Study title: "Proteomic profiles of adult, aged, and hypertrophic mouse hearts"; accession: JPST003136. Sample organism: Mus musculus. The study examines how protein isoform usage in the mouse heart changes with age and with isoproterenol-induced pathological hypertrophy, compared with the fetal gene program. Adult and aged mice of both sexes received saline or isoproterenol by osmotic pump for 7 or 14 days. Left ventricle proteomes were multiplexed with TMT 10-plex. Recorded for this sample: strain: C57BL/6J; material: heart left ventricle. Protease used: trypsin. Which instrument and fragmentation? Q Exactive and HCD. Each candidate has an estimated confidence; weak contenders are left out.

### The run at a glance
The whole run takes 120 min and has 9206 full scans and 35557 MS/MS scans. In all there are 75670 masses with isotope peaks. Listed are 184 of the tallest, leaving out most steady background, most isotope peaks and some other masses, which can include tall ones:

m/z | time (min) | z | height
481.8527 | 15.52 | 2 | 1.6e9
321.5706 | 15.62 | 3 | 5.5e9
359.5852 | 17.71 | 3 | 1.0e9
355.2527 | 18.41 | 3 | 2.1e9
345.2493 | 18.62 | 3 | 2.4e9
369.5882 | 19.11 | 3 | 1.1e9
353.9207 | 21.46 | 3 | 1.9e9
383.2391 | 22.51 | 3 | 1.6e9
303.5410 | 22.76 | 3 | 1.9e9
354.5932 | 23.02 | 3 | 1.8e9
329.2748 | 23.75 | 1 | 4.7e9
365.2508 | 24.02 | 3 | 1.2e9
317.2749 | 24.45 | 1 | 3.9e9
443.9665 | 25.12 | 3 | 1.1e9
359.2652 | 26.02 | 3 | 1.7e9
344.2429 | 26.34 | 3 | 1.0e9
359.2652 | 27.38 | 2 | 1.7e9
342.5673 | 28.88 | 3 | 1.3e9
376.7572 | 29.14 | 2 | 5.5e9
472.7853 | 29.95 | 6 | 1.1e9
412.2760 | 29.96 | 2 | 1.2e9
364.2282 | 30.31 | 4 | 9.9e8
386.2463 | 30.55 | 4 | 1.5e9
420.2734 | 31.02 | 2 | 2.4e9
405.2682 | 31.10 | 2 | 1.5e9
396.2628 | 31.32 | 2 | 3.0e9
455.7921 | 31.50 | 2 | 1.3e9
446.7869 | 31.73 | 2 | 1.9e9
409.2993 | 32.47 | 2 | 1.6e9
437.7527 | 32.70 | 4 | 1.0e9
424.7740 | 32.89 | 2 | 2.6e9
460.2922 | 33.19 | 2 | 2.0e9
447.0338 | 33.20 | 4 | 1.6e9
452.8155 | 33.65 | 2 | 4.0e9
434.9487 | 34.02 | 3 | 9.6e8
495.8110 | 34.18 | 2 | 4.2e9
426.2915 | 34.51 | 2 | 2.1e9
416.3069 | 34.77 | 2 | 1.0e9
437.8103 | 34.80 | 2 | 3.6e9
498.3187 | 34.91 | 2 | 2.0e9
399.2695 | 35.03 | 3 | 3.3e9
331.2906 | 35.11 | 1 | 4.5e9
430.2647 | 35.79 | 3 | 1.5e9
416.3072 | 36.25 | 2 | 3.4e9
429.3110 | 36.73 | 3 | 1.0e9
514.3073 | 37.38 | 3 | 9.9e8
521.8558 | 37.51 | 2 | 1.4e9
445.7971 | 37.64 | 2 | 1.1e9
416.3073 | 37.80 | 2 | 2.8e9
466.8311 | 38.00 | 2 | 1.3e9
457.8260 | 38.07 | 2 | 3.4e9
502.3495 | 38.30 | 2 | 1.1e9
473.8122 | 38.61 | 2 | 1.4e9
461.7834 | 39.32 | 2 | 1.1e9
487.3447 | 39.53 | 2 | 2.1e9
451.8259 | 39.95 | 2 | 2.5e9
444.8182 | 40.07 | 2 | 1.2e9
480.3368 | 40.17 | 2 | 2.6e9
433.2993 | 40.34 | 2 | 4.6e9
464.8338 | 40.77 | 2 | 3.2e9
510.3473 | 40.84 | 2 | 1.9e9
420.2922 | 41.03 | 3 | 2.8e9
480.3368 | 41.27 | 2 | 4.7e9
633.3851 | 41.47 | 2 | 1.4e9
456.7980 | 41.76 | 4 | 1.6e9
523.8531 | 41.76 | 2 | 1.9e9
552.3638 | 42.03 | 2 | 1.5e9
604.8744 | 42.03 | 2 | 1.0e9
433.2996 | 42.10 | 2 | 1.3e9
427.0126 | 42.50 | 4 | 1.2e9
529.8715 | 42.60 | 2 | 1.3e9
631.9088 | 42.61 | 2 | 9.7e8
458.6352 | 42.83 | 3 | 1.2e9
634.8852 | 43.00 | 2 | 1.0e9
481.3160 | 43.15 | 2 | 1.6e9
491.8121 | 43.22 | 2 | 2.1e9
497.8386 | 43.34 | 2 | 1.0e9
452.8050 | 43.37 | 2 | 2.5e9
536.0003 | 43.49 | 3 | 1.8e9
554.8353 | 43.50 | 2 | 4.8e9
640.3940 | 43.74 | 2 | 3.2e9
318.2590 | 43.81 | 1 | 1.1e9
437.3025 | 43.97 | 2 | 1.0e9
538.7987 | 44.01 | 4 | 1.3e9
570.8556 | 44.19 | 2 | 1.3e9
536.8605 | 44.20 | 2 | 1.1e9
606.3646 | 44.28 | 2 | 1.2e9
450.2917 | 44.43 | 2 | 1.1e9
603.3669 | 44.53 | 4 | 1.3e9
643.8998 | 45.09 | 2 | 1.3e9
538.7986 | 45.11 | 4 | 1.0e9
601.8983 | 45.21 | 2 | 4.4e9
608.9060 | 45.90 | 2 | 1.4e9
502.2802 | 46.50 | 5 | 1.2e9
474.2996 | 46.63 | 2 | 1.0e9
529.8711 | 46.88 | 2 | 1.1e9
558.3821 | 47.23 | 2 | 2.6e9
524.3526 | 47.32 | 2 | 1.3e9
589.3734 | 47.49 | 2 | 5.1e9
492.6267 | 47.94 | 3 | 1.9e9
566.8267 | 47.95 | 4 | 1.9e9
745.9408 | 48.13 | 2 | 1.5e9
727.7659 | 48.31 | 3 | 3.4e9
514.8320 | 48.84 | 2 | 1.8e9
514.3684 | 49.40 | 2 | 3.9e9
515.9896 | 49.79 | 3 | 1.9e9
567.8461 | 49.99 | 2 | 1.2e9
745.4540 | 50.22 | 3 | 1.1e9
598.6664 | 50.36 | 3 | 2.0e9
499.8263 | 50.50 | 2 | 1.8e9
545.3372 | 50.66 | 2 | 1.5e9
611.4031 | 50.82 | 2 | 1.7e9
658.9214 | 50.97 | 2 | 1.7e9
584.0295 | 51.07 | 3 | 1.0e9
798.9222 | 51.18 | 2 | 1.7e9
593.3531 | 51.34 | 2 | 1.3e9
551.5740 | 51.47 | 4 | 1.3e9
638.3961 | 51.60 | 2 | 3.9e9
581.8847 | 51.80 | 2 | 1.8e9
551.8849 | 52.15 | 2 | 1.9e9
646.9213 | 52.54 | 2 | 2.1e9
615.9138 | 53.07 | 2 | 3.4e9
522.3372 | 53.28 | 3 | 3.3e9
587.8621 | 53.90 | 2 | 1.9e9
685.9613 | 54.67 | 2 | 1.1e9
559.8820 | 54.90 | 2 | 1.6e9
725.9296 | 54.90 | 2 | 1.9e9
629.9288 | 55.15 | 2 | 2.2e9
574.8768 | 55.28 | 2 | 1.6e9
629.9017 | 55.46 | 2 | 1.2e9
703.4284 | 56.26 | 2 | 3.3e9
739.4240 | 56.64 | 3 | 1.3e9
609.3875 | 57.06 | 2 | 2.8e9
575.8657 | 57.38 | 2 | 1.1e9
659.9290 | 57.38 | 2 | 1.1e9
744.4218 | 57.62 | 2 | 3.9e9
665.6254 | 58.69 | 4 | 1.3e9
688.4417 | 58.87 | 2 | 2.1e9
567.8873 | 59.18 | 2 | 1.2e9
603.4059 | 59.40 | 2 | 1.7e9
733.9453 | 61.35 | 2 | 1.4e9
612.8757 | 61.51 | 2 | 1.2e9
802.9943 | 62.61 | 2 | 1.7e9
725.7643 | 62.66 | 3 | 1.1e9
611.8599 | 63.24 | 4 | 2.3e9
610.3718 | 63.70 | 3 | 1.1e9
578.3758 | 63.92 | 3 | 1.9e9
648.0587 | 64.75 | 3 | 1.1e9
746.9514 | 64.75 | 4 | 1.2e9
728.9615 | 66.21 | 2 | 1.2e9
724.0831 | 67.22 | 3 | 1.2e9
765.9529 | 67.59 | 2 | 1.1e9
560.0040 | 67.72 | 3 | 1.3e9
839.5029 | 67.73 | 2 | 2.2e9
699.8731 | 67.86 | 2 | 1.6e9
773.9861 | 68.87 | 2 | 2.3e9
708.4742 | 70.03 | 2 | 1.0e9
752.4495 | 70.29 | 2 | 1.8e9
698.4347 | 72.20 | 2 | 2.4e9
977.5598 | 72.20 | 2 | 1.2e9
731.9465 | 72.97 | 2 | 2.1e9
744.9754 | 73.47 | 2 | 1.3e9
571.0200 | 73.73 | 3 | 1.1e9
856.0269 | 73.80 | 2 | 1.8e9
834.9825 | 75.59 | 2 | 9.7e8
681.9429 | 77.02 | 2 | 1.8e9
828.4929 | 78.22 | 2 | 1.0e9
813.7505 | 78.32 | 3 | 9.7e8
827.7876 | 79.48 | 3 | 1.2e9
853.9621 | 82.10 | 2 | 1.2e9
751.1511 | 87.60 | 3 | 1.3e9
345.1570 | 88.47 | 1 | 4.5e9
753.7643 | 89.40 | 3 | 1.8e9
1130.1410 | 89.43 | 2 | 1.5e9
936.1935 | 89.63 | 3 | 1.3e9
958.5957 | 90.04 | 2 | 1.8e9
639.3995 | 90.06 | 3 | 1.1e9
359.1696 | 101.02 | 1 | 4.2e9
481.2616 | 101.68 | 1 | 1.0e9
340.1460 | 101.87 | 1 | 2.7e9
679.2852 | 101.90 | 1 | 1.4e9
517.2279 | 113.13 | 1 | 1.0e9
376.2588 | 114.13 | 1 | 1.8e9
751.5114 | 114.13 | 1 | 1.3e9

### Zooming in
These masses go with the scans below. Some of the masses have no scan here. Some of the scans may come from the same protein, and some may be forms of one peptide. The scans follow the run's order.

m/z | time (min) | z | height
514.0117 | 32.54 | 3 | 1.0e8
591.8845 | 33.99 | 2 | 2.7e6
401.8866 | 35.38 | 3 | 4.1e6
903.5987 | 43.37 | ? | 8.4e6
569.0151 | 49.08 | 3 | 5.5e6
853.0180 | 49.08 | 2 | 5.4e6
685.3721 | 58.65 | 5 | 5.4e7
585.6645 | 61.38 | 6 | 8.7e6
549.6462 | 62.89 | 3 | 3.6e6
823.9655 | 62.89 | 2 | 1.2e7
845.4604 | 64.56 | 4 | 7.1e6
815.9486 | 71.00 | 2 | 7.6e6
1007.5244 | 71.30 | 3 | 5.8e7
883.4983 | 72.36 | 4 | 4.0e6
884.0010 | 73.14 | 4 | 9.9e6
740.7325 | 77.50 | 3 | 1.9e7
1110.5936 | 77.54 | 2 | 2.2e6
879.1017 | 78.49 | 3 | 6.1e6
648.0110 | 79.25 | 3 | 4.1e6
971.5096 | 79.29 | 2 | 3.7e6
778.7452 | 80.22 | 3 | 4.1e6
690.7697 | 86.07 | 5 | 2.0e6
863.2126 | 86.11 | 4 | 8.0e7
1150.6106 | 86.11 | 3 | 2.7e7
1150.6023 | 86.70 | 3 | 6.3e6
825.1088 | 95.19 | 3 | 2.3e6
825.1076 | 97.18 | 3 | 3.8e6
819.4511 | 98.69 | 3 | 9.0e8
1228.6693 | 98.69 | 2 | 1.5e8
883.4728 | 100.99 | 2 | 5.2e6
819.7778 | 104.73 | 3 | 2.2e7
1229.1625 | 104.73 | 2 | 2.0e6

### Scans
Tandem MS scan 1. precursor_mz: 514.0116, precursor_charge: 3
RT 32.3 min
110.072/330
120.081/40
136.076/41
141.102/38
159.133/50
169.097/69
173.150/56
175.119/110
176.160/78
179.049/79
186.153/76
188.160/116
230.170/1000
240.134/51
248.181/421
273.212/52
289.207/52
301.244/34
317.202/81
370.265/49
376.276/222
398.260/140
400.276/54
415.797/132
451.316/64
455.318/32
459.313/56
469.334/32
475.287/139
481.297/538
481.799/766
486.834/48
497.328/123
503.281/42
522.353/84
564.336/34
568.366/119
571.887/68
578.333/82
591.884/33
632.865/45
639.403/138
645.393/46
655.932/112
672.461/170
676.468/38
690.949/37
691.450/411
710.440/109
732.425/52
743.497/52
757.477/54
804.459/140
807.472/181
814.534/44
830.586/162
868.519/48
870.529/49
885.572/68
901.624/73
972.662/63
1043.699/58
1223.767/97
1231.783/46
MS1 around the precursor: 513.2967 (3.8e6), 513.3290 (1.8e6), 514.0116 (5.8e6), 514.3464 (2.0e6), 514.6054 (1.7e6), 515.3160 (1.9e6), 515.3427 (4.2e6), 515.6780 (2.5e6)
Fragment ions: 376.276 = y1, 830.586 = y3, 415.797 = y3++, 901.624 = y4, 451.316 = y4++, 972.662 = y5, 486.834 = y5++, 1043.699 = y6, 522.353 = y6++, 571.887 = y7++, 398.260 = b2, 497.328 = b3, 568.366 = b4, 639.403 = b5, 710.440 = b6, 370.265 = a2, 469.334 = a3, 240.134 = internal AAP, 230.170 = intact tag
Call: [TMT6plex]-PAVAAAPK[TMT6plex]K[TMT6plex] [secure, 99%]

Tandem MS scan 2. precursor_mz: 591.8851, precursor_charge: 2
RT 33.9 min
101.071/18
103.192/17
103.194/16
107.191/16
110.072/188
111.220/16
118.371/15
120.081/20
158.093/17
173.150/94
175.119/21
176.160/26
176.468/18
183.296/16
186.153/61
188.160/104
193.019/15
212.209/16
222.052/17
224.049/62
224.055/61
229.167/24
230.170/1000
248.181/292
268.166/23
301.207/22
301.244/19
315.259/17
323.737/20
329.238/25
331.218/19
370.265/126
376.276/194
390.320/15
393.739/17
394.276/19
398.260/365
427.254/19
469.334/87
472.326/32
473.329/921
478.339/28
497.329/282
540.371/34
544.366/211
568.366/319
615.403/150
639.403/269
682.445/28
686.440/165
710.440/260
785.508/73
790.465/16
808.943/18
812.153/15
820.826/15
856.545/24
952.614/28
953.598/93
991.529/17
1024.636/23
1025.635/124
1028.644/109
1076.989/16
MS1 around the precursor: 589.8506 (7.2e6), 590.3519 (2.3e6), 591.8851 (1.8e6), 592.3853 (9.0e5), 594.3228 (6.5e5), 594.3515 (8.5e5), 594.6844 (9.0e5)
Compared with scan 1, the neutral mass is about 357.26 Da lighter. Shared peaks include that scan's b2, b3, b4, b5, b6 and y1. Moved by the same mass: scan 1's y3 to 473.329 (y2 here), y4 to 544.366 (y3 here), y5 to 615.403 (y4 here), y6 to 686.440 (y5 here).
Fragment ions: 376.276 = y1, 473.329 = y2, 544.366 = y3, 615.403 = y4, 686.440 = y5, 785.508 = y6, 856.545 = y7, 398.260 = b2, 497.329 = b3, 568.366 = b4, 639.403 = b5, 710.440 = b6, 370.265 = a2, 469.334 = a3, 540.371 = a4, 682.445 = a6, 230.170 = intact tag
Call: [TMT6plex]-PAVAAAPK[TMT6plex] [secure, 99%]

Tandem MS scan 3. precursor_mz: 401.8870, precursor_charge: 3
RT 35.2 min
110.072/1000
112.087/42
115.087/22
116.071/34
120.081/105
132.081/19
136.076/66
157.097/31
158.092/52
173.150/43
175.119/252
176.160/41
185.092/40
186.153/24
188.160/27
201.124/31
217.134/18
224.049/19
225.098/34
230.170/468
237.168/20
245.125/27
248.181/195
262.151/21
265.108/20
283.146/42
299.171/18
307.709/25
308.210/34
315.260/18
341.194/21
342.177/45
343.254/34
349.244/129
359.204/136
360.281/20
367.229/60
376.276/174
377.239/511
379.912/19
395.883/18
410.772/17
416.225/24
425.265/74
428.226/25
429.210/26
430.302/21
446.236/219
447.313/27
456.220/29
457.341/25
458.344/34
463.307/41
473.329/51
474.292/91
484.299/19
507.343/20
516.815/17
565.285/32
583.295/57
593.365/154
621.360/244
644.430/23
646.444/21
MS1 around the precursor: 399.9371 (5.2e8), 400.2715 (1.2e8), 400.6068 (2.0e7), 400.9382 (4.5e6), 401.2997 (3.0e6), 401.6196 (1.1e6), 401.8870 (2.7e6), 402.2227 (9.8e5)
Fragment ions: 175.119 = y1, 262.151 = y2, 359.204 = y3, 446.236 = y4, 583.295 = y5, 377.239 = b1, 474.292 = b2, 621.360 = b3, 158.092 = y1-NH3, 245.125 = y2-NH3, 341.194 = y3-H2O, 342.177 = y3-NH3, 428.226 = y4-H2O, 429.210 = y4-NH3, 565.285 = y5-H2O, 283.146 = y5-H2O++, 349.244 = a1, 593.365 = a3, 395.883 = parent-H2O+++, 157.097 = internal SP-CO, 185.092 = internal SP, 225.098 = internal HS, 110.072 = Imm-H, 112.087 = Imm-R-NH3, 120.081 = Imm-F, 230.170 = intact tag
Call: [TMT6plex]-FPFHSPSR [secure, 99%]

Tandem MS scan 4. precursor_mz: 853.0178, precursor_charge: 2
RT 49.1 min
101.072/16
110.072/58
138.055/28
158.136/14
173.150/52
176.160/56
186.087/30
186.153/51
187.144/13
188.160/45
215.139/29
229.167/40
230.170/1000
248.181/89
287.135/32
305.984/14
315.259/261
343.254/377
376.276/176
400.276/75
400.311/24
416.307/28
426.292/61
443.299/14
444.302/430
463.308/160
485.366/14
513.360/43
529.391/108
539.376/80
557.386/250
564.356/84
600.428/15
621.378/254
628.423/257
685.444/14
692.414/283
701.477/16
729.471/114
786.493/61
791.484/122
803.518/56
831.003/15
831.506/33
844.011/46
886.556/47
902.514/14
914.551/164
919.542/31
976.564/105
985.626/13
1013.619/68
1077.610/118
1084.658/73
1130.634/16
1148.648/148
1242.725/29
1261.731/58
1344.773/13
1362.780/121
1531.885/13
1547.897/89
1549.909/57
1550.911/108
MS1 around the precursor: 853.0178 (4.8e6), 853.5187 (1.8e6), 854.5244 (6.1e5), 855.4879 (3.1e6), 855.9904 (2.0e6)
Fragment ions: 376.276 = y1, 463.308 = y2, 564.356 = y3, 621.378 = y4, 692.414 = y5, 791.484 = y6, 919.542 = y7, 976.564 = y8, 1077.610 = y9, 1148.648 = y10, 1261.731 = y11, 1362.780 = y12, 343.254 = b1, 444.302 = b2, 557.386 = b3, 628.423 = b4, 729.471 = b5, 786.493 = b6, 914.551 = b7, 1013.619 = b8, 1084.658 = b9, 1242.725 = b11, 902.514 = y7-NH3, 1130.634 = y10-H2O, 1344.773 = y12-H2O, 426.292 = b2-H2O, 539.376 = b3-H2O, 315.259 = a1, 416.307 = a2, 529.391 = a3, 600.428 = a4, 701.477 = a5, 886.556 = a7, 985.626 = a8, 844.011 = parent-H2O++, 186.087 = internal GQ, 187.144 = internal TI-CO, 215.139 = internal TI, 287.135 = internal TGQ, 101.072 = Imm-Q, 230.170 = intact tag
Call: [TMT6plex]-ITIATGQVAGTSK[TMT6plex] [secure, 99%]

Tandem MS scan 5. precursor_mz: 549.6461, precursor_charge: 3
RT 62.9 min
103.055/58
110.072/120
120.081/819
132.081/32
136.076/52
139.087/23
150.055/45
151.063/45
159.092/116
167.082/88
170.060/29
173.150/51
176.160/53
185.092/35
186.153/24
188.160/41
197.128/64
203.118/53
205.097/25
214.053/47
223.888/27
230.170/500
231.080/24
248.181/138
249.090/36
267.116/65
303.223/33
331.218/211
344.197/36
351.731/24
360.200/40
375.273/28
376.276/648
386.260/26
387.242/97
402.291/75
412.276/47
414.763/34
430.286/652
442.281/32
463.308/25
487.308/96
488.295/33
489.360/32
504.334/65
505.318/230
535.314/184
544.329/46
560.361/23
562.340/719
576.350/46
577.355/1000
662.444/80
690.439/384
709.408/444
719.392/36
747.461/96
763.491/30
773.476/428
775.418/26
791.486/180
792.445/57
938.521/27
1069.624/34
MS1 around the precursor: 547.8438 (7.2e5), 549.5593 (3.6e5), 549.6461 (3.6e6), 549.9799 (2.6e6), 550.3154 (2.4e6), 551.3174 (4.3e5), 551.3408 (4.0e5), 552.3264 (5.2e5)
Fragment ions: 376.276 = y1, 505.318 = y2, 562.340 = y3, 709.408 = y4, 331.218 = b1, 430.286 = b2, 577.355 = b3, 690.439 = b4, 791.486 = b5, 938.521 = b6, 487.308 = y2-H2O, 488.295 = y2-NH3, 544.329 = y3-H2O, 792.445 = y5-CH4SO, 412.276 = b2-H2O, 773.476 = b5-H2O, 303.223 = a1, 402.291 = a2, 662.444 = a4, 763.491 = a5, 205.097 = internal FG, 231.080 = internal TM[Oxidation]-H2O, 249.090 = internal TM[Oxidation], 120.081 = Imm-F, 230.170 = intact tag
Call: [TMT6plex]-TVFLTM[Oxidation]FGEK[TMT6plex] [secure, 99%]

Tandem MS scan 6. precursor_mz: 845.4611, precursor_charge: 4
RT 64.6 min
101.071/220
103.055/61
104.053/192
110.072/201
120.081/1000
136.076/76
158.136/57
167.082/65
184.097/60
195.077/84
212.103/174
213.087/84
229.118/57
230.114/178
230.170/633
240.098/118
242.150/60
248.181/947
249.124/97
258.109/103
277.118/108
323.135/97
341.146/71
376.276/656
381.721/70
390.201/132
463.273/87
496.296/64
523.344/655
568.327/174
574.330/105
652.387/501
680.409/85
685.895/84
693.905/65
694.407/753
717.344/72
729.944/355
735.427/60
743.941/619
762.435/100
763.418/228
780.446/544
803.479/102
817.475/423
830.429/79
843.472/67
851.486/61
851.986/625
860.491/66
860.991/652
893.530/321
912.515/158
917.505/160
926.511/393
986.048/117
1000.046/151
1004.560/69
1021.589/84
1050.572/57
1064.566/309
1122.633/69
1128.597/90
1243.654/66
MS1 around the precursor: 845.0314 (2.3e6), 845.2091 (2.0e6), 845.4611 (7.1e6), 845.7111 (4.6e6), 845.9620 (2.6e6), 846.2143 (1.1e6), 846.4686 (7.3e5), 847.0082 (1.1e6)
Fragment ions: 376.276 = y1, 523.344 = y2, 652.387 = y3, 780.446 = y4, 893.530 = y5, 1021.589 = y6, 1122.633 = y7, 694.407 = b9++, 463.273 = b9+++, 743.941 = b10++, 496.296 = b10+++, 817.475 = b11++, 860.991 = b12++, 574.330 = b12+++, 926.511 = b13++, 1000.046 = b14++, 1064.566 = b15++, 1128.597 = b16++, 762.435 = y4-H2O, 763.418 = y4-NH3, 381.721 = y4-H2O++, 1004.560 = y6-NH3, 685.895 = b9-NH3++, 735.427 = b10-NH3++, 851.986 = b12-H2O++, 917.505 = b13-H2O++, 212.103 = internal QT-H2O, 230.114 = internal QT, 240.098 = internal EQ-H2O, 242.150 = internal QI, 249.124 = internal FE-CO, 258.109 = internal EQ, 277.118 = internal FE, 101.071 = Imm-Q, 104.053 = Imm-M, 120.081 = Imm-F, 230.170 = intact tag
Call: [TMT6plex]-K[TMT6plex]RIEGGSSNVFSMFEQTQIQEFK[TMT6plex] via the M+1 peak [secure, 99%]

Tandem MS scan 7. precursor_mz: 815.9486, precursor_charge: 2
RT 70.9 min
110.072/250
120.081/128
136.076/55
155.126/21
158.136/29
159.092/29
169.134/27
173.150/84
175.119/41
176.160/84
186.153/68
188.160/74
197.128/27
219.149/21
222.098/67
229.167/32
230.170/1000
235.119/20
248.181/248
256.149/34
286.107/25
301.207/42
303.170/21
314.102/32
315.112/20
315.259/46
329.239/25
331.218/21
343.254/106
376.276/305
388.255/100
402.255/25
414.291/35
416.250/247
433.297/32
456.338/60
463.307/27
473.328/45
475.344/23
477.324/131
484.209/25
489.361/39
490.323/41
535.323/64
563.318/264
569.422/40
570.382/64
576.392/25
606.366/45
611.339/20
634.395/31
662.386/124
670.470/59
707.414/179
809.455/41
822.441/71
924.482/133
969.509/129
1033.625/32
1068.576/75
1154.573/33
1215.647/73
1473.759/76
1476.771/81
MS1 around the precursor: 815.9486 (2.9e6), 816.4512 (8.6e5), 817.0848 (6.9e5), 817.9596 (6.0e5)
Fragment ions: 376.276 = y1, 477.324 = y2, 606.366 = y3, 707.414 = y4, 822.441 = y5, 969.509 = y6, 1068.576 = y7, 1215.647 = y8, 416.250 = b1, 563.318 = b2, 662.386 = b3, 809.455 = b4, 924.482 = b5, 1154.573 = b7, 388.255 = a1, 535.323 = a2, 634.395 = a3, 120.081 = Imm-F, 159.092 = Imm-W, 230.170 = intact tag
Call: [TMT6plex]-WFVFDTETK[TMT6plex] [secure, 99%]

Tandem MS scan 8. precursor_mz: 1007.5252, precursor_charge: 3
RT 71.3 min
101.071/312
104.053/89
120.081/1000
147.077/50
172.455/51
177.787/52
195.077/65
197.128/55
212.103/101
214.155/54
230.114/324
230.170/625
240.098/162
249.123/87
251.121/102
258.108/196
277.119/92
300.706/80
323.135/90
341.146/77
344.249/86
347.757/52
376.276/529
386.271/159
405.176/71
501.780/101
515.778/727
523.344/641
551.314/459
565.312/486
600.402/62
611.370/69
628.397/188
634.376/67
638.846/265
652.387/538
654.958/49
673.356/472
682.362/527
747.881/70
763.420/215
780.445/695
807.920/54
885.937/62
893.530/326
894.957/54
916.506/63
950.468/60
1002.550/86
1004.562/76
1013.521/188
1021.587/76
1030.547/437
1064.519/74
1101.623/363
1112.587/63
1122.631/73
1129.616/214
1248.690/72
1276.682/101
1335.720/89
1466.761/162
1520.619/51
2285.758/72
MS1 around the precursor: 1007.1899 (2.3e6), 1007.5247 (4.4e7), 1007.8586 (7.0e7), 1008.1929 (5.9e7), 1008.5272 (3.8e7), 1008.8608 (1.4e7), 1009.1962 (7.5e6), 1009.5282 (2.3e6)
Fragment ions: 376.276 = y1, 523.344 = y2, 652.387 = y3, 780.445 = y4, 893.530 = y5, 1021.587 = y6, 1122.631 = y7, 386.271 = b1, 628.397 = b3, 916.506 = b7, 1030.547 = b8, 515.778 = b8++, 1129.616 = b9, 565.312 = b9++, 1276.682 = b10, 638.846 = b10++, 682.362 = b11++, 747.881 = b12++, 885.937 = b14++, 1064.519 = b17++, 634.376 = y3-H2O, 763.420 = y4-NH3, 1004.562 = y6-NH3, 611.370 = b3-NH3, 1013.521 = b8-NH3, 1112.587 = b9-NH3, 673.356 = b11-H2O++, 600.402 = a3, 1002.550 = a8, 1101.623 = a9, 1248.690 = a10, 212.103 = internal QT-H2O, 230.114 = internal QT, 240.098 = internal EQ-H2O, 249.123 = internal FE-CO, 258.108 = internal EQ, 277.119 = internal FE, 405.176 = internal FEQ, 101.071 = Imm-Q, 104.053 = Imm-M, 120.081 = Imm-F, 230.170 = intact tag
Call: [TMT6plex]-RIEGGSSNVFSMFEQTQIQEFK[TMT6plex] [secure, 99%]

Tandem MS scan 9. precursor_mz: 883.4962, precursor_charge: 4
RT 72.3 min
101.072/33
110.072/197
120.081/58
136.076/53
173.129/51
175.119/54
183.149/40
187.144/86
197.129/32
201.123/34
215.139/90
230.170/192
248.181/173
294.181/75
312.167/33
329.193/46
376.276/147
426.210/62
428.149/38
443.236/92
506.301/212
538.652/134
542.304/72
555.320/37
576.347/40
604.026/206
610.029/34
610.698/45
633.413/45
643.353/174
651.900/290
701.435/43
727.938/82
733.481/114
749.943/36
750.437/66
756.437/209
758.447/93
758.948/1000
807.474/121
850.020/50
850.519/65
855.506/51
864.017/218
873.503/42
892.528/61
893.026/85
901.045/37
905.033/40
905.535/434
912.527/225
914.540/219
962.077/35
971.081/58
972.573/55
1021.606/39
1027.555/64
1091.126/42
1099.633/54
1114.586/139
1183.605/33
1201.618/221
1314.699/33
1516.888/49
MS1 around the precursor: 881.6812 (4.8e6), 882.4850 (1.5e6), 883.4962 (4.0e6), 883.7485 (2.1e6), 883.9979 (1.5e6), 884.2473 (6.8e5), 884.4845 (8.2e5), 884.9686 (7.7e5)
Fragment ions: 175.119 = y1, 329.193 = y3, 443.236 = y4, 542.304 = y5, 643.353 = y6, 756.437 = y7, 855.506 = y8, 912.527 = y9, 1027.555 = y10, 1114.586 = y11, 1201.618 = y12, 1314.699 = y13, 651.900 = b7++, 701.435 = b8++, 1516.888 = b9, 758.948 = b9++, 506.301 = b9+++, 807.474 = b10++, 538.652 = b10+++, 864.017 = b11++, 576.347 = b11+++, 914.540 = b12++, 610.029 = b12+++, 971.081 = b13++, 1021.606 = b14++, 312.167 = y3-NH3, 426.210 = y4-NH3, 1183.605 = y12-H2O, 749.943 = b9-H2O++, 750.437 = b9-NH3++, 905.535 = b12-H2O++, 962.077 = b13-H2O++, 1099.633 = b16-H2O++, 173.129 = internal SL-CO, 187.144 = internal LT-CO, 197.129 = internal LT-H2O, 201.123 = internal SL, 215.139 = internal LT, 136.076 = Imm-Y, 230.170 = intact tag
Call: [TMT6plex]-K[TMT6plex]YRIPADVDPLTITSSLSSDGVLTVNGPR via the M+1 peak [secure, 99%]

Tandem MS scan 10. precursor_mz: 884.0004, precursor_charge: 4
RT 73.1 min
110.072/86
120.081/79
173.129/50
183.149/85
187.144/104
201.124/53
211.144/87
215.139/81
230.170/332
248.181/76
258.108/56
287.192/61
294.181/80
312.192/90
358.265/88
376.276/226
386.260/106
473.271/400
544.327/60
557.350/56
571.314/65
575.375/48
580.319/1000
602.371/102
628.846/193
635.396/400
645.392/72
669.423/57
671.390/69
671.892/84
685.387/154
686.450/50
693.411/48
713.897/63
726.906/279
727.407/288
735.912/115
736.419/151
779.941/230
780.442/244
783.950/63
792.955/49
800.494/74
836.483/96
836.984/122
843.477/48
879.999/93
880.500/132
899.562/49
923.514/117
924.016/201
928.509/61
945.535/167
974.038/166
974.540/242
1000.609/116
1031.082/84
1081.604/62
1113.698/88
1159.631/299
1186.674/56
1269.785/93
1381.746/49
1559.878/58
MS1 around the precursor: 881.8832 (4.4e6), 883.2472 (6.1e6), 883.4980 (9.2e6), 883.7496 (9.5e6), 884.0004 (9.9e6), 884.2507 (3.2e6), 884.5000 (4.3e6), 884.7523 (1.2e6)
Fragment ions: 376.276 = y1, 686.450 = y4, 800.494 = y5, 899.562 = y6, 1000.609 = y7, 1113.698 = y8, 557.350 = y8++, 1269.785 = y10, 635.396 = y10++, 736.419 = y12++, 779.941 = y13++, 836.483 = y14++, 879.999 = y15++, 923.514 = y16++, 974.038 = y17++, 945.535 = b6, 473.271 = b6++, 1159.631 = b8, 580.319 = b8++, 628.846 = b9++, 685.387 = b10++, 735.912 = b11++, 358.265 = y1-H2O, 669.423 = y4-NH3, 645.392 = b3-NH3, 928.509 = b6-NH3, 571.314 = b8-H2O++, 726.906 = b11-H2O++, 173.129 = internal SL-CO, 183.149 = internal IP-CO, 187.144 = internal LT-CO, 201.124 = internal SL, 211.144 = internal IP, 215.139 = internal LT, 294.181 = internal PLT-H2O, 312.192 = internal PLT, 230.170 = intact tag, 727.407 = b11-H2O++ iso1, 780.442 = y13++ iso1, 836.984 = y14++ iso1, 880.500 = y15++ iso1, 924.016 = y16++ iso1, 974.540 = y17++ iso1
Call: [TMT6plex]-YRIPADVDPLTITSSLSSDGVLTVNGPRK[TMT6plex] via the M+3 peak [secure, 99%]

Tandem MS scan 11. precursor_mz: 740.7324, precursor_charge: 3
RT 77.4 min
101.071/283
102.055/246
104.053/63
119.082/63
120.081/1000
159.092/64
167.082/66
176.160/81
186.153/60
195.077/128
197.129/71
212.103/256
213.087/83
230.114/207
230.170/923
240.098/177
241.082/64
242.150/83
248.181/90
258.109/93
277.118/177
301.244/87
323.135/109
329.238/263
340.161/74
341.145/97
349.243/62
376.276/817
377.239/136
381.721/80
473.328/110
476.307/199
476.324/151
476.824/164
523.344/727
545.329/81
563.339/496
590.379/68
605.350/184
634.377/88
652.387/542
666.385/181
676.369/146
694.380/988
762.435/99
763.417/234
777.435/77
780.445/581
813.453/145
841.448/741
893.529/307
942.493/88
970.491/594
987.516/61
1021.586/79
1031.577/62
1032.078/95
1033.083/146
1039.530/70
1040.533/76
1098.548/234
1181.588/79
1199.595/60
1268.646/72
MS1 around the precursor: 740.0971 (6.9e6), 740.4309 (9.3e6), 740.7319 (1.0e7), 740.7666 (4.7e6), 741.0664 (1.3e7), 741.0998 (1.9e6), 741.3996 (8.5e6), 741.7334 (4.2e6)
Relative to scan 8, the neutral mass is about 800.38 Da lighter. The peaks in common include scan 8's y1, y2, y3, y4, y5 and y6. Shifted by that mass: scan 8's b9 to 329.238 (b1 here), b10 to 476.307 (b2 here).
Fragment ions: 376.276 = y1, 523.344 = y2, 652.387 = y3, 780.445 = y4, 893.529 = y5, 1021.586 = y6, 329.238 = b1, 476.307 = b2, 563.339 = b3, 694.380 = b4, 841.448 = b5, 970.491 = b6, 1098.548 = b7, 1199.595 = b8, 634.377 = y3-H2O, 762.435 = y4-H2O, 763.417 = y4-NH3, 381.721 = y4-H2O++, 545.329 = b3-H2O, 676.369 = b4-H2O, 1181.588 = b8-H2O, 301.244 = a1, 666.385 = a4, 813.453 = a5, 942.493 = a6, 212.103 = internal QT-H2O, 230.114 = internal QT, 240.098 = internal EQ-H2O, 242.150 = internal QI, 258.109 = internal EQ, 277.118 = internal FE, 101.071 = Imm-Q, 102.055 = Imm-E, 104.053 = Imm-M, 120.081 = Imm-F, 230.170 = intact tag
Call: [TMT6plex]-VFSMFEQTQIQEFK[TMT6plex] [secure, 99%]

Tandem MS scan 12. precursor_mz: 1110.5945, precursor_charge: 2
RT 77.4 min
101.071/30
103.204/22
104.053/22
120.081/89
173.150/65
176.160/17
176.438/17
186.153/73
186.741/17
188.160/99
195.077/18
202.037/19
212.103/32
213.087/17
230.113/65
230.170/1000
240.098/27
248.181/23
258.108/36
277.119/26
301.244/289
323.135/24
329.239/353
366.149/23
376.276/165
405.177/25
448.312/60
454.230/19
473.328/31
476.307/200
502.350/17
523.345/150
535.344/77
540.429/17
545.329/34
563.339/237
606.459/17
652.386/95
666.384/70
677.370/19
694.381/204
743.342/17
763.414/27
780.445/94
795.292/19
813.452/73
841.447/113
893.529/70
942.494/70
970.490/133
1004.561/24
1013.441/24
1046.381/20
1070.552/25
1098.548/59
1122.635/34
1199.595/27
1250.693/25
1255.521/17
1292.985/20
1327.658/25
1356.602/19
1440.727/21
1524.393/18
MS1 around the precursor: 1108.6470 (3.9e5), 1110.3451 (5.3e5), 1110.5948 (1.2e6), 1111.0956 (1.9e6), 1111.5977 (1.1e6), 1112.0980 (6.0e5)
Same neutral mass as scan 11, at another charge and at about the same time. The peaks in common include scan 11's b6, b7, b8, y1, y2, y3, y4 and y5.
Fragment ions: 376.276 = y1, 523.345 = y2, 652.386 = y3, 780.445 = y4, 893.529 = y5, 1122.635 = y7, 1250.693 = y8, 329.239 = b1, 476.307 = b2, 563.339 = b3, 694.381 = b4, 841.447 = b5, 970.490 = b6, 1098.548 = b7, 1199.595 = b8, 1327.658 = b9, 1440.727 = b10, 763.414 = y4-NH3, 1004.561 = y6-NH3, 545.329 = b3-H2O, 301.244 = a1, 448.312 = a2, 535.344 = a3, 666.384 = a4, 813.452 = a5, 942.494 = a6, 1070.552 = a7, 212.103 = internal QT-H2O, 230.113 = internal QT, 240.098 = internal EQ-H2O, 258.108 = internal EQ, 277.119 = internal FE, 366.149 = internal FSM, 405.177 = internal FEQ, 101.071 = Imm-Q, 104.053 = Imm-M, 120.081 = Imm-F, 230.170 = intact tag
Call: [TMT6plex]-VFSMFEQTQIQEFK[TMT6plex] [secure, 99%]

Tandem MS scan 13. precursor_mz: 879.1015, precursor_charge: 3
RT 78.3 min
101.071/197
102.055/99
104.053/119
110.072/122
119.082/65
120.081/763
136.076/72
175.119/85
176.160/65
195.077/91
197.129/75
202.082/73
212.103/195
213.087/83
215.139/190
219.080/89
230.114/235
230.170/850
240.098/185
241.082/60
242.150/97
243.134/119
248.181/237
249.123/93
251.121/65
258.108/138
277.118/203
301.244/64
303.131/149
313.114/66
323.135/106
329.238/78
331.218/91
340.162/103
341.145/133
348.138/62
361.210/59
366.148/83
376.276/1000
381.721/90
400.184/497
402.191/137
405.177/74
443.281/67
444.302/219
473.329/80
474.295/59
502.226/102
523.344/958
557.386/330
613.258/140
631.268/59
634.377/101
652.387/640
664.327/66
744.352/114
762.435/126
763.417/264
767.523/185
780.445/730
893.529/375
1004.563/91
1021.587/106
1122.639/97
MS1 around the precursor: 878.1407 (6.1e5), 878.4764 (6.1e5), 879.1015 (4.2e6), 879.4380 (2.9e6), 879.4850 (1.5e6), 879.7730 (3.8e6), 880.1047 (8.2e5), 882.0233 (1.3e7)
Against scan 8, the neutral mass is about 385.27 Da lighter. The peaks in common include scan 8's y1, y2, y3, y4, y5, y6 and y7. Shifted by that mass: scan 8's b9 to 744.352 (b8 here).
Fragment ions: 376.276 = y1, 523.344 = y2, 652.387 = y3, 780.445 = y4, 893.529 = y5, 1021.587 = y6, 1122.639 = y7, 243.134 = b2, 744.352 = b8, 634.377 = y3-H2O, 762.435 = y4-H2O, 763.417 = y4-NH3, 381.721 = y4-H2O++, 1004.563 = y6-NH3, 215.139 = a2, 202.082 = internal SN, 212.103 = internal QT-H2O, 219.080 = internal SM, 230.114 = internal QT, 240.098 = internal EQ-H2O, 242.150 = internal QI, 249.123 = internal FE-CO, 258.108 = internal EQ, 277.118 = internal FE, 348.138 = internal FSM-H2O, 366.148 = internal FSM, 405.177 = internal FEQ, 101.071 = Imm-Q, 102.055 = Imm-E, 104.053 = Imm-M, 120.081 = Imm-F, 230.170 = intact tag
Call: IEGGSSNVFSMFEQTQIQEFK[TMT6plex] [probable, 90%]

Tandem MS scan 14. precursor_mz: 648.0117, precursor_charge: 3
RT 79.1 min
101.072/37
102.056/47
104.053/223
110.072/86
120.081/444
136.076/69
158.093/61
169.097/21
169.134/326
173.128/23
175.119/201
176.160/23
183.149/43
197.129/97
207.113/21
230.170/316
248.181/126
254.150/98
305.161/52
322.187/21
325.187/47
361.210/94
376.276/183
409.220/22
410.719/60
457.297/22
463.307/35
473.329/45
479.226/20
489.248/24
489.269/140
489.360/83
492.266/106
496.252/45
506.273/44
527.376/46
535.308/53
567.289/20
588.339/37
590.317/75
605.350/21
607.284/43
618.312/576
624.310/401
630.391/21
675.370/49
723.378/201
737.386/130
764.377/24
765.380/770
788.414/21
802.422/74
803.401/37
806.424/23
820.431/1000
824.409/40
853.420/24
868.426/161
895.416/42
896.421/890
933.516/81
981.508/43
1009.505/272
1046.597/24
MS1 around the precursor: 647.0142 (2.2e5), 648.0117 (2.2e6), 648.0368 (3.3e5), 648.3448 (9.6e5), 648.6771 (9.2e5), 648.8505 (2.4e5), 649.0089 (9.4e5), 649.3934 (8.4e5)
Fragment ions: 175.119 = y1, 322.187 = y2, 409.220 = y3, 496.252 = y4, 567.289 = y5, 624.310 = y6, 723.378 = y7, 820.431 = y8, 410.719 = y8++, 933.516 = y9, 1046.597 = y10, 361.210 = b1, 489.269 = b2, 618.312 = b3, 765.380 = b4, 896.421 = b5, 1009.505 = b6, 158.093 = y1-NH3, 305.161 = y2-NH3, 479.226 = y4-NH3, 607.284 = y6-NH3, 802.422 = y8-H2O, 803.401 = y8-NH3, 590.317 = a3, 737.386 = a4, 868.426 = a5, 981.508 = a6, 169.134 = internal PV-CO, 197.129 = internal PV, 254.150 = internal PVG, 325.187 = internal PVGA, 101.072 = Imm-Q, 102.056 = Imm-E, 104.053 = Imm-M, 120.081 = Imm-F, 230.170 = intact tag
Call: [TMT6plex]-MQEFMILPVGASSFR [secure, 99%]

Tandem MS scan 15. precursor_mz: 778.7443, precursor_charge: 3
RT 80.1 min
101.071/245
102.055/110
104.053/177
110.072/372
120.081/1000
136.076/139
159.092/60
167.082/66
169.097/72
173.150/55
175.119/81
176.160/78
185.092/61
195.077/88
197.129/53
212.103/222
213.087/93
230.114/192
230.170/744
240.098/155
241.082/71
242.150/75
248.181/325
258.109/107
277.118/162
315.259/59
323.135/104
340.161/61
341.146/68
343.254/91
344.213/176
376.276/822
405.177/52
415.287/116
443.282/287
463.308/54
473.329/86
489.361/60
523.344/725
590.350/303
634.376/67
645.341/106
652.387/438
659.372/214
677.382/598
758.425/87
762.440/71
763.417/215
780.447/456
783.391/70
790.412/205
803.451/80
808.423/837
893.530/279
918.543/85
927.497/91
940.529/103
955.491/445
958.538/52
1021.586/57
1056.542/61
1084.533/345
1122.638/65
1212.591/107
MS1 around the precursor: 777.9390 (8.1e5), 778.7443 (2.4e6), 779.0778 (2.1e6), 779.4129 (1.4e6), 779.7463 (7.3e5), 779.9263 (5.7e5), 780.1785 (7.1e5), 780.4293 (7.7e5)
Against scan 11, this peptide measures about 114.04 Da heavier. Recurring here: scan 11's y1, y2, y3, y4, y5 and y6. Moved by the same mass: scan 11's b1 to 443.282 (b2 here), b2 to 590.350 (b3 here), b3 to 677.382 (b4 here), b4 to 808.423 (b5 here), b5 to 955.491 (b6 here).
Fragment ions: 376.276 = y1, 523.344 = y2, 652.387 = y3, 780.447 = y4, 893.530 = y5, 1021.586 = y6, 1122.638 = y7, 344.213 = b1, 443.282 = b2, 590.350 = b3, 677.382 = b4, 808.423 = b5, 955.491 = b6, 1084.533 = b7, 1212.591 = b8, 634.376 = y3-H2O, 762.440 = y4-H2O, 763.417 = y4-NH3, 659.372 = b4-H2O, 790.412 = b5-H2O, 415.287 = a2, 927.497 = a6, 1056.542 = a7, 212.103 = internal QT-H2O, 230.114 = internal QT, 240.098 = internal EQ-H2O, 242.150 = internal QI, 258.109 = internal EQ, 277.118 = internal FE, 405.177 = internal FEQ, 101.071 = Imm-Q, 102.055 = Imm-E, 104.053 = Imm-M, 120.081 = Imm-F, 230.170 = intact tag
Call: [TMT6plex]-NVFSMFEQTQIQEFK[TMT6plex] [secure, 99%]

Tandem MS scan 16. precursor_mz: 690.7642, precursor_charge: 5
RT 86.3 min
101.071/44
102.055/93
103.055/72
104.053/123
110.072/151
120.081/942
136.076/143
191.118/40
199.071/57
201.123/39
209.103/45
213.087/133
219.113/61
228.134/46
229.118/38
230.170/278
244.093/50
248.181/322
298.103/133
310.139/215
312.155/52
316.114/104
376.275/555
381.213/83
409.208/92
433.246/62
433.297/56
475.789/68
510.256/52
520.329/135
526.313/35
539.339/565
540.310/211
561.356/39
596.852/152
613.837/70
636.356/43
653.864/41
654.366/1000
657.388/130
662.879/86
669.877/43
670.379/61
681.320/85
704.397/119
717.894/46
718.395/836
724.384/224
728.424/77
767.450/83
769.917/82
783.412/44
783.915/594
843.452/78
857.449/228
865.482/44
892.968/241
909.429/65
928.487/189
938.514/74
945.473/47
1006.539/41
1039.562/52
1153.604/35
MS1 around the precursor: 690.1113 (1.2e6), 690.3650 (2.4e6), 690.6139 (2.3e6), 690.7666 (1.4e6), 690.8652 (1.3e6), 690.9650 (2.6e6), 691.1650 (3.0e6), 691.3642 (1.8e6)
Fragment ions: 376.275 = y1, 539.339 = y2, 654.366 = y3, 767.450 = y4, 938.514 = y6, 1039.562 = y7, 724.384 = y11++, 475.789 = b4++, 540.310 = b5++, 596.852 = b6++, 718.395 = b8++, 783.915 = b9++, 857.449 = b10++, 892.968 = b11++, 928.487 = b12++, 636.356 = y3-H2O, 191.118 = internal FA-CO, 201.123 = internal VT, 213.087 = internal PD, 219.113 = internal FA, 228.134 = internal NL, 229.118 = internal ID, 244.093 = internal DQ, 310.139 = internal PPD, 312.155 = internal PDV, 409.208 = internal PPDV, 510.256 = internal PPDVT, 101.071 = Imm-Q, 102.055 = Imm-E, 104.053 = Imm-M, 120.081 = Imm-F, 136.076 = Imm-Y, 230.170 = intact tag
Call: [TMT6plex]-FSK[TMT6plex]EEIDQMFAAFPPDVTGNLDYK[TMT6plex] [secure, 99%]

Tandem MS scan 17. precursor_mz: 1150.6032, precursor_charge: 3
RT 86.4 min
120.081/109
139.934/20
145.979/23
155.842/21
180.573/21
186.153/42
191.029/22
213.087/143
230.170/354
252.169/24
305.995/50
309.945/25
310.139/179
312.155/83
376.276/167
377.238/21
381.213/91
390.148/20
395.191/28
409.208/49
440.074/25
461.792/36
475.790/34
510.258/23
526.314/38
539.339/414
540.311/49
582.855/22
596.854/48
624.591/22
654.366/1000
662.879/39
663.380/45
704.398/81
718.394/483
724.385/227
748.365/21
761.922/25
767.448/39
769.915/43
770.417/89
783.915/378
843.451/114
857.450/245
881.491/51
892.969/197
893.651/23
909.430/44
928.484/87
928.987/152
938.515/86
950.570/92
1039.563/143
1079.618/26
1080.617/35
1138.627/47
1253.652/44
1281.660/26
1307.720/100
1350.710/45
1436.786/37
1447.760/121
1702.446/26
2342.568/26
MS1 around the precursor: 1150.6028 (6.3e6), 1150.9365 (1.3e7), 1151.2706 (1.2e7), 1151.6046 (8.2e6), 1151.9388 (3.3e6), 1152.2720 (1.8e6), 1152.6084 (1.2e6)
Same neutral mass as scan 16, in a different charge state and at about the same time. Shared peaks include that scan's b12++, y1, y2, y3, y4, y6, y7 and y11++.
Fragment ions: 376.276 = y1, 539.339 = y2, 654.366 = y3, 767.448 = y4, 881.491 = y5, 938.515 = y6, 1039.563 = y7, 1138.627 = y8, 1253.652 = y9, 1350.710 = y10, 1447.760 = y11, 724.385 = y11++, 377.238 = b1, 950.570 = b4, 475.790 = b4++, 1079.618 = b5, 540.311 = b5++, 596.854 = b6++, 1307.720 = b7, 718.394 = b8++, 783.915 = b9++, 857.450 = b10++, 892.969 = b11++, 928.484 = b12++, 213.087 = internal PD, 310.139 = internal PPD, 312.155 = internal PDV, 409.208 = internal PPDV, 510.258 = internal PPDVT, 120.081 = Imm-F, 230.170 = intact tag, 928.987 = b12++ iso1
Call: [TMT6plex]-FSK[TMT6plex]EEIDQMFAAFPPDVTGNLDYK[TMT6plex] [secure, 99%]

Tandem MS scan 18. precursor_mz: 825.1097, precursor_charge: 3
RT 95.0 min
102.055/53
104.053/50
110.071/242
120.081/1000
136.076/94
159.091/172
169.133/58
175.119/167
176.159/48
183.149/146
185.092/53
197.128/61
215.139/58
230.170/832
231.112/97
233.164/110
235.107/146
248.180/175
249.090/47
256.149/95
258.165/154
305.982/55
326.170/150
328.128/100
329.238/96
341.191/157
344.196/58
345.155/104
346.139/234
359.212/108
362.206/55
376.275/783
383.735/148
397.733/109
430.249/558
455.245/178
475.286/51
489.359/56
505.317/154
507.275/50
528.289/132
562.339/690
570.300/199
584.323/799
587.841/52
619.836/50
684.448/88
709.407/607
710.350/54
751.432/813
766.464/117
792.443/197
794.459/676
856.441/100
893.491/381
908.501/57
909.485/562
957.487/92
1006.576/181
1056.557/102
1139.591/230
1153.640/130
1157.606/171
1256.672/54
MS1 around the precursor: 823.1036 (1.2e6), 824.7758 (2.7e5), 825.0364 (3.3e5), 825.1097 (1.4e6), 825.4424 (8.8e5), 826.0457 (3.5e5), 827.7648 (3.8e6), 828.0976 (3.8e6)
Against scan 5, the neutral mass is about 826.39 Da heavier. Recurring here: that scan's y1, y2, y3 and y4. Shifted by that mass: that scan's b1 to 1157.606 (b9 here), b2 to 1256.672 (b10 here).
Fragment ions: 376.275 = y1, 505.317 = y2, 562.339 = y3, 709.407 = y4, 856.441 = y5, 957.487 = y6, 359.212 = b1, 430.249 = b2, 584.323 = b4, 794.459 = b6, 909.485 = b7, 1056.557 = b8, 1157.606 = b9, 1256.672 = b10, 792.443 = y5-CH4SO, 893.491 = y6-CH4SO, 1006.576 = y7-CH4SO, 1153.640 = y8-CH4SO, 1139.591 = b9-H2O, 766.464 = a6, 197.128 = internal LT-H2O, 215.139 = internal LT, 249.090 = internal TM[Oxidation], 326.170 = internal PIN[Deamidated], 344.196 = internal FLT-H2O, 362.206 = internal FLT, 102.055 = Imm-E, 104.053 = Imm-M, 120.081 = Imm-F, 230.170 = intact tag
Call: [TMT6plex]-EAPGPIN[Deamidated]FTVFLTM[Oxidation]FGEK[TMT6plex] [secure, 99%]

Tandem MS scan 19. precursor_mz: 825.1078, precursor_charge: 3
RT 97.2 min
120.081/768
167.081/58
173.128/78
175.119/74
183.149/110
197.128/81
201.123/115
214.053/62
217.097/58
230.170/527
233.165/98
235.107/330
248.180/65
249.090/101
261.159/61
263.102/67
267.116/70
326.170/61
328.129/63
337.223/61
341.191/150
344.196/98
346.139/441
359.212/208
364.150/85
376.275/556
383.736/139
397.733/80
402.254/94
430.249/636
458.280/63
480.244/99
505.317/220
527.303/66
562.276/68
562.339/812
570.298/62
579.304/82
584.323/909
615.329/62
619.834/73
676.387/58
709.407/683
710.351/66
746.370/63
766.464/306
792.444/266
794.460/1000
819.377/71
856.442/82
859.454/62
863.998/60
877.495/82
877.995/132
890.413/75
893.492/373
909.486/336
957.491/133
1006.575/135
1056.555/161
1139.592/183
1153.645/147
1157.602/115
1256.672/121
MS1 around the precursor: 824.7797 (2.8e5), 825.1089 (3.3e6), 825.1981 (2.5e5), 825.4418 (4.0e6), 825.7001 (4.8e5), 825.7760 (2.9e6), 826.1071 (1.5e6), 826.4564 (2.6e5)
Same precursor as scan 18, but 2 min later. Shared peaks include scan 18's b9, b10, y1, y2, y3, y4, y5 and y6.
Fragment ions: 376.275 = y1, 505.317 = y2, 562.339 = y3, 709.407 = y4, 856.442 = y5, 957.491 = y6, 359.212 = b1, 430.249 = b2, 527.303 = b3, 584.323 = b4, 794.460 = b6, 909.486 = b7, 1056.555 = b8, 1157.602 = b9, 1256.672 = b10, 792.444 = y5-CH4SO, 893.492 = y6-CH4SO, 1006.575 = y7-CH4SO, 1153.645 = y8-CH4SO, 1139.592 = b9-H2O, 402.254 = a2, 766.464 = a6, 173.128 = internal TV-CO, 201.123 = internal TV, 233.165 = internal FL-CO, 235.107 = internal N[Deamidated]F-CO, 249.090 = internal TM[Oxidation], 261.159 = internal FL, 263.102 = internal N[Deamidated]F, 326.170 = internal PIN[Deamidated], 346.139 = internal N[Deamidated]FT-H2O, 364.150 = internal N[Deamidated]FT, 480.244 = internal PGPIN[Deamidated], 120.081 = Imm-F, 230.170 = intact tag
Call: [TMT6plex]-EAPGPIN[Deamidated]FTVFLTM[Oxidation]FGEK[TMT6plex] [secure, 99%]

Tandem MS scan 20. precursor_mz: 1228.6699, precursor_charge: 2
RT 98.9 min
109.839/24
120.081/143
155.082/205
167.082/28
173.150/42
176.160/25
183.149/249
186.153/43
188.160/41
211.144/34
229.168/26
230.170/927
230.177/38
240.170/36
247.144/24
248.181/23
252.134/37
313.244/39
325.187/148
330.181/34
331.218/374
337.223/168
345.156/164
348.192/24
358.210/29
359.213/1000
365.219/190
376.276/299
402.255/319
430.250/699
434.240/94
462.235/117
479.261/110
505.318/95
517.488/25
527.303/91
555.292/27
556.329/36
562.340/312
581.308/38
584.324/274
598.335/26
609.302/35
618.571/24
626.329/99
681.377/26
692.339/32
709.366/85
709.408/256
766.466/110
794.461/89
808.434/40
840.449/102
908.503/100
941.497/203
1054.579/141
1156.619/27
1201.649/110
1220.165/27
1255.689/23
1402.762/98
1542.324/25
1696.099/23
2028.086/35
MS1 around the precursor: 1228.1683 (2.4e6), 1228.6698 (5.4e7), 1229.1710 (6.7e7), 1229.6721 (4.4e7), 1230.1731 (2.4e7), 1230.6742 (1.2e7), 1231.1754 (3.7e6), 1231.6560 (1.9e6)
Compared with scan 19, this peptide measures about 16.98 Da lighter. The peaks in common include scan 19's b2, b3, b4, b6, y1, y2, y3 and y4.
Fragment ions: 376.276 = y1, 505.318 = y2, 562.340 = y3, 709.408 = y4, 840.449 = y5, 941.497 = y6, 1054.579 = y7, 1201.649 = y8, 359.213 = b1, 430.250 = b2, 527.303 = b3, 584.324 = b4, 681.377 = b5, 794.461 = b6, 908.503 = b7, 1156.619 = b9, 1255.689 = b10, 1402.762 = b11, 331.218 = a1, 402.255 = a2, 556.329 = a4, 766.466 = a6, 1220.165 = parent-NH3++, 155.082 = internal PG, 183.149 = internal PI-CO, 211.144 = internal PI, 247.144 = internal VF, 252.134 = internal PGP, 325.187 = internal PIN, 330.181 = internal FTV-H2O, 348.192 = internal FTV, 365.219 = internal PGPI, 462.235 = internal NFTV, 479.261 = internal PGPIN, 626.329 = internal PGPINF, 120.081 = Imm-F, 230.170 = intact tag
Call: [TMT6plex]-EAPGPINFTVFLTMFGEK[TMT6plex] [secure, 99%]

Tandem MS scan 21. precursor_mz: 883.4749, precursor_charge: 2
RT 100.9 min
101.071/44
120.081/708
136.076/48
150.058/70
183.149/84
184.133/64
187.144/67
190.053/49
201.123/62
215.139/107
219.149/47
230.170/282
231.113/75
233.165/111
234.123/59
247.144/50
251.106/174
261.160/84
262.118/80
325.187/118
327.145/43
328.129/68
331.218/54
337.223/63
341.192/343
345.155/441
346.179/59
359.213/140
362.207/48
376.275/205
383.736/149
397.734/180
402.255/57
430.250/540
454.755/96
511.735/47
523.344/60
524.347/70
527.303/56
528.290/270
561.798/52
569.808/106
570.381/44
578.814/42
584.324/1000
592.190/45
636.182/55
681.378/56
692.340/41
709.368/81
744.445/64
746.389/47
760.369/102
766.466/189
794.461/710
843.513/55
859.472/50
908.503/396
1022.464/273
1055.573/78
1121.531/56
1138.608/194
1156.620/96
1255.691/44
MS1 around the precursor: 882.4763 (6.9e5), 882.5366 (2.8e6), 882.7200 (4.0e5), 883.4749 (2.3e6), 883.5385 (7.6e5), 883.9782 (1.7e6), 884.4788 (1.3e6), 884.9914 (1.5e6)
Relative to scan 20, this peptide measures about 690.39 Da lighter. The peaks in common include scan 20's b2, b3, b4, b5, b6, b7, b9 and b10. Shifted by that mass: scan 20's y5 to 150.058 (y1 here), y6 to 251.106 (y2 here).
Fragment ions: 150.058 = y1, 251.106 = y2, 359.213 = b1, 430.250 = b2, 527.303 = b3, 584.324 = b4, 681.378 = b5, 794.461 = b6, 908.503 = b7, 1055.573 = b8, 1156.620 = b9, 1255.691 = b10, 346.179 = y3-H2O, 1138.608 = b9-H2O, 331.218 = a1, 402.255 = a2, 766.466 = a6, 187.144 = internal LT-CO, 201.123 = internal TV, 215.139 = internal LT, 219.149 = internal VF-CO, 233.165 = internal FL-CO, 234.123 = internal NF-CO, 247.144 = internal VF, 261.160 = internal FL, 262.118 = internal NF, 325.187 = internal PIN, 362.207 = internal FLT, 120.081 = Imm-F, 230.170 = intact tag
Call: [TMT6plex]-EAPGPINFTVFLTM [secure, 99%]

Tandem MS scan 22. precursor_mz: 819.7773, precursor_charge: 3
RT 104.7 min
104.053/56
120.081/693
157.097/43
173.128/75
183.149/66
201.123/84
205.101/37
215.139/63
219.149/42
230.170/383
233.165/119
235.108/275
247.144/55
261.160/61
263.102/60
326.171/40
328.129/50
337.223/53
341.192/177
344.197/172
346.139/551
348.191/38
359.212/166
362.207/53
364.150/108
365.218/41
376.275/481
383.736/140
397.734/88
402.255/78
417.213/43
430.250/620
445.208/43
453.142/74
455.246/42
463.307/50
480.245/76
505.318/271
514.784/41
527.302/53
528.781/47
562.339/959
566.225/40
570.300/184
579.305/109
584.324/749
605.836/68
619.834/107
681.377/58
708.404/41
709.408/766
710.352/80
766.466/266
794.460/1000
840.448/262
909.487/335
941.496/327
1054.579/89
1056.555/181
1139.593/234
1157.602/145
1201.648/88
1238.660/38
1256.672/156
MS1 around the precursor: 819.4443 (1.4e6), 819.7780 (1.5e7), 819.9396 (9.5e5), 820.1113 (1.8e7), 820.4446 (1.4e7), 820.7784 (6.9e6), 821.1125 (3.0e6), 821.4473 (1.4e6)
Compared with scan 20, this peptide measures about 0.98 Da heavier. Shared peaks include scan 20's y1, y2, y3, y4, y5, y6, y7 and y8. Shifted by that mass: scan 20's b7 to 909.487, b9 to 1157.602, b10 to 1256.672.
Fragment ions: 376.275 = y1, 505.318 = y2, 562.339 = y3, 709.408 = y4, 840.448 = y5, 941.496 = y6, 1054.579 = y7, 1201.648 = y8, 359.212 = b1, 430.250 = b2, 527.302 = b3, 584.324 = b4, 681.377 = b5, 794.460 = b6, 909.487 = b7, 1056.555 = b8, 1157.602 = b9, 1256.672 = b10, 1139.593 = b9-H2O, 1238.660 = b10-H2O, 402.255 = a2, 766.466 = a6, 173.128 = internal TV-CO, 201.123 = internal TV, 215.139 = internal LT, 219.149 = internal VF-CO, 233.165 = internal FL-CO, 235.108 = internal N[Deamidated]F-CO, 247.144 = internal VF, 261.160 = internal FL, 263.102 = internal N[Deamidated]F, 326.171 = internal PIN[Deamidated], 344.197 = internal FLT-H2O, 346.139 = internal N[Deamidated]FT-H2O, 348.191 = internal FTV, 362.207 = internal FLT, 364.150 = internal N[Deamidated]FT, 365.218 = internal PGPI, 480.245 = internal PGPIN[Deamidated], 104.053 = Imm-M, 120.081 = Imm-F, 230.170 = intact tag
Call: [TMT6plex]-EAPGPIN[Deamidated]FTVFLTMFGEK[TMT6plex] [secure, 99%]

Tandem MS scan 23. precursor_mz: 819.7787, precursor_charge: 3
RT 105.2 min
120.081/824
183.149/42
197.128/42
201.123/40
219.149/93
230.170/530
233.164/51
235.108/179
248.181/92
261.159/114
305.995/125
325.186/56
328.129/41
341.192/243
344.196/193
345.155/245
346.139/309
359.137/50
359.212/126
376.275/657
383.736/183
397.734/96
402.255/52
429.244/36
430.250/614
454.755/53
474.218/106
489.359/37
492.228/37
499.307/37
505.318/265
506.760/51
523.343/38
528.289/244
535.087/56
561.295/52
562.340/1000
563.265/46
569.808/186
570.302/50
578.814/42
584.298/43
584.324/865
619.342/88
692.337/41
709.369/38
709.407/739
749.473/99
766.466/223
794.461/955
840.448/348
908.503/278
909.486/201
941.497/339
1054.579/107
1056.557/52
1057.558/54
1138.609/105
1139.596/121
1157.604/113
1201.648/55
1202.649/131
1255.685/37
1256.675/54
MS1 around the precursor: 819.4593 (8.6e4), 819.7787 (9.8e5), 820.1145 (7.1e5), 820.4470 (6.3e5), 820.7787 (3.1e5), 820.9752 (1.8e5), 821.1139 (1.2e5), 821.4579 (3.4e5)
Fragment ions: 376.275 = y1, 505.318 = y2, 562.340 = y3, 709.407 = y4, 840.448 = y5, 941.497 = y6, 1054.579 = y7, 1201.648 = y8, 359.212 = b1, 430.250 = b2, 584.324 = b4, 794.461 = b6, 908.503 = b7, 1255.685 = b10, 1138.609 = b9-H2O, 1139.596 = b9-NH3, 402.255 = a2, 499.307 = a3, 766.466 = a6, 201.123 = internal TV, 233.164 = internal FL-CO, 261.159 = internal FL, 325.186 = internal PIN, 120.081 = Imm-F, 230.170 = intact tag, 1202.649 = y8 iso1
Call: [TMT6plex]-EAPGPINFTVFLTMFGEK[TMT6plex] via the M+1 peak [uncertain, 50%]; or [TMT6plex]-EAPGPIN[Deamidated]FTVFLTMFGEK[TMT6plex] [outside chance, 25%]

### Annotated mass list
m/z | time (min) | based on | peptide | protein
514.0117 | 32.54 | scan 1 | [TMT6plex]-PAVAAAPK[TMT6plex]K[TMT6plex] | Cryab
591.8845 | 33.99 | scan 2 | [TMT6plex]-PAVAAAPK[TMT6plex] | Cryab
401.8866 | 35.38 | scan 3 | [TMT6plex]-FPFHSPSR | Cryab
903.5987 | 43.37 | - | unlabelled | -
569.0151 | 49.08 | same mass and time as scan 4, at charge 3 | [TMT6plex]-ITIATGQVAGTSK[TMT6plex] | Eml1
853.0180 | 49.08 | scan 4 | [TMT6plex]-ITIATGQVAGTSK[TMT6plex] | Eml1
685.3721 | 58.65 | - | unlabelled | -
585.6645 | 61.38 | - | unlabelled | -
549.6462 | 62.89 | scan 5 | [TMT6plex]-TVFLTM[Oxidation]FGEK[TMT6plex] | Myl2 (or a close relative)
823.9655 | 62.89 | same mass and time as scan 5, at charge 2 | [TMT6plex]-TVFLTM[Oxidation]FGEK[TMT6plex] | Myl2 (or a close relative)
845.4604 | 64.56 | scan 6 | [TMT6plex]-K[TMT6plex]RIEGGSSNVFSMFEQTQIQEFK[TMT6plex] via the M+1 peak | Myl2
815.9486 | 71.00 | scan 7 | [TMT6plex]-WFVFDTETK[TMT6plex] | Eml1
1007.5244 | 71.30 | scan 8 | [TMT6plex]-RIEGGSSNVFSMFEQTQIQEFK[TMT6plex] | Myl2
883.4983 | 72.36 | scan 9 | [TMT6plex]-K[TMT6plex]YRIPADVDPLTITSSLSSDGVLTVNGPR via the M+1 peak | Cryab
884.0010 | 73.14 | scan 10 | [TMT6plex]-YRIPADVDPLTITSSLSSDGVLTVNGPRK[TMT6plex] via the M+3 peak | Cryab
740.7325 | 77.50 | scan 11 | [TMT6plex]-VFSMFEQTQIQEFK[TMT6plex] | Myl2
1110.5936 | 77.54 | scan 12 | [TMT6plex]-VFSMFEQTQIQEFK[TMT6plex] | Myl2
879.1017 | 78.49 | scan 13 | IEGGSSNVFSMFEQTQIQEFK[TMT6plex] | Myl2
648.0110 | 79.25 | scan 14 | [TMT6plex]-MQEFMILPVGASSFR | Eno1
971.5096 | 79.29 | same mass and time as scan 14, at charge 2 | [TMT6plex]-MQEFMILPVGASSFR | Eno1
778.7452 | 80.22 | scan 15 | [TMT6plex]-NVFSMFEQTQIQEFK[TMT6plex] | Myl2
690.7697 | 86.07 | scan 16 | [TMT6plex]-FSK[TMT6plex]EEIDQMFAAFPPDVTGNLDYK[TMT6plex] | Myl2
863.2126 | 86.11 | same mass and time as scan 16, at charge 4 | [TMT6plex]-FSK[TMT6plex]EEIDQMFAAFPPDVTGNLDYK[TMT6plex] | Myl2
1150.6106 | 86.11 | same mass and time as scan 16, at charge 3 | [TMT6plex]-FSK[TMT6plex]EEIDQMFAAFPPDVTGNLDYK[TMT6plex] | Myl2
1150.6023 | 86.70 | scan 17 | [TMT6plex]-FSK[TMT6plex]EEIDQMFAAFPPDVTGNLDYK[TMT6plex] | Myl2
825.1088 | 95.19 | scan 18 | [TMT6plex]-EAPGPIN[Deamidated]FTVFLTM[Oxidation]FGEK[TMT6plex] | Myl2 (or a close relative)
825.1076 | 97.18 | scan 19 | [TMT6plex]-EAPGPIN[Deamidated]FTVFLTM[Oxidation]FGEK[TMT6plex] | Myl2 (or a close relative)
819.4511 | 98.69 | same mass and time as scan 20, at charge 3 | [TMT6plex]-EAPGPINFTVFLTMFGEK[TMT6plex] | Myl2 (or a close relative)
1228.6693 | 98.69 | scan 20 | [TMT6plex]-EAPGPINFTVFLTMFGEK[TMT6plex] | Myl2 (or a close relative)
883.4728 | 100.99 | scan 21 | [TMT6plex]-EAPGPINFTVFLTM | Myl2 (or a close relative)
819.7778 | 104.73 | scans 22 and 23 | [TMT6plex]-EAPGPIN[Deamidated]FTVFLTMFGEK[TMT6plex] | Myl2 (or a close relative)
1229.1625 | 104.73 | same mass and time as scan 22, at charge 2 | [TMT6plex]-EAPGPIN[Deamidated]FTVFLTMFGEK[TMT6plex] | Myl2 (or a close relative)

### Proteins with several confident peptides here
- Scans 1, 2, 3, 9 and 10: 5 peptides of Alpha-crystallin B chain (Cryab, P23927). These scans cover residues 15-22, 121-150 and 167-175 of its 175 residues.
- Scans 4 and 7: 2 peptides of Echinoderm microtubule-associated protein-like 1 (Eml1, Q05BC3). These scans cover residues 283-295 and 607-615 of its 814 residues.
- Scans 5, 6, 8, 11, 12, 13, 15, 16, 17, 18, 19, 20, 21 and 22: 9 peptides of Myosin regulatory light chain 2, ventricular/cardiac muscle isoform (Myl2, P51667). These scans cover residues 8-30, 72-89 and 130-153 of its 166 residues. 3 of the peptides could also come from a close relative. Scan 23 may belong here too.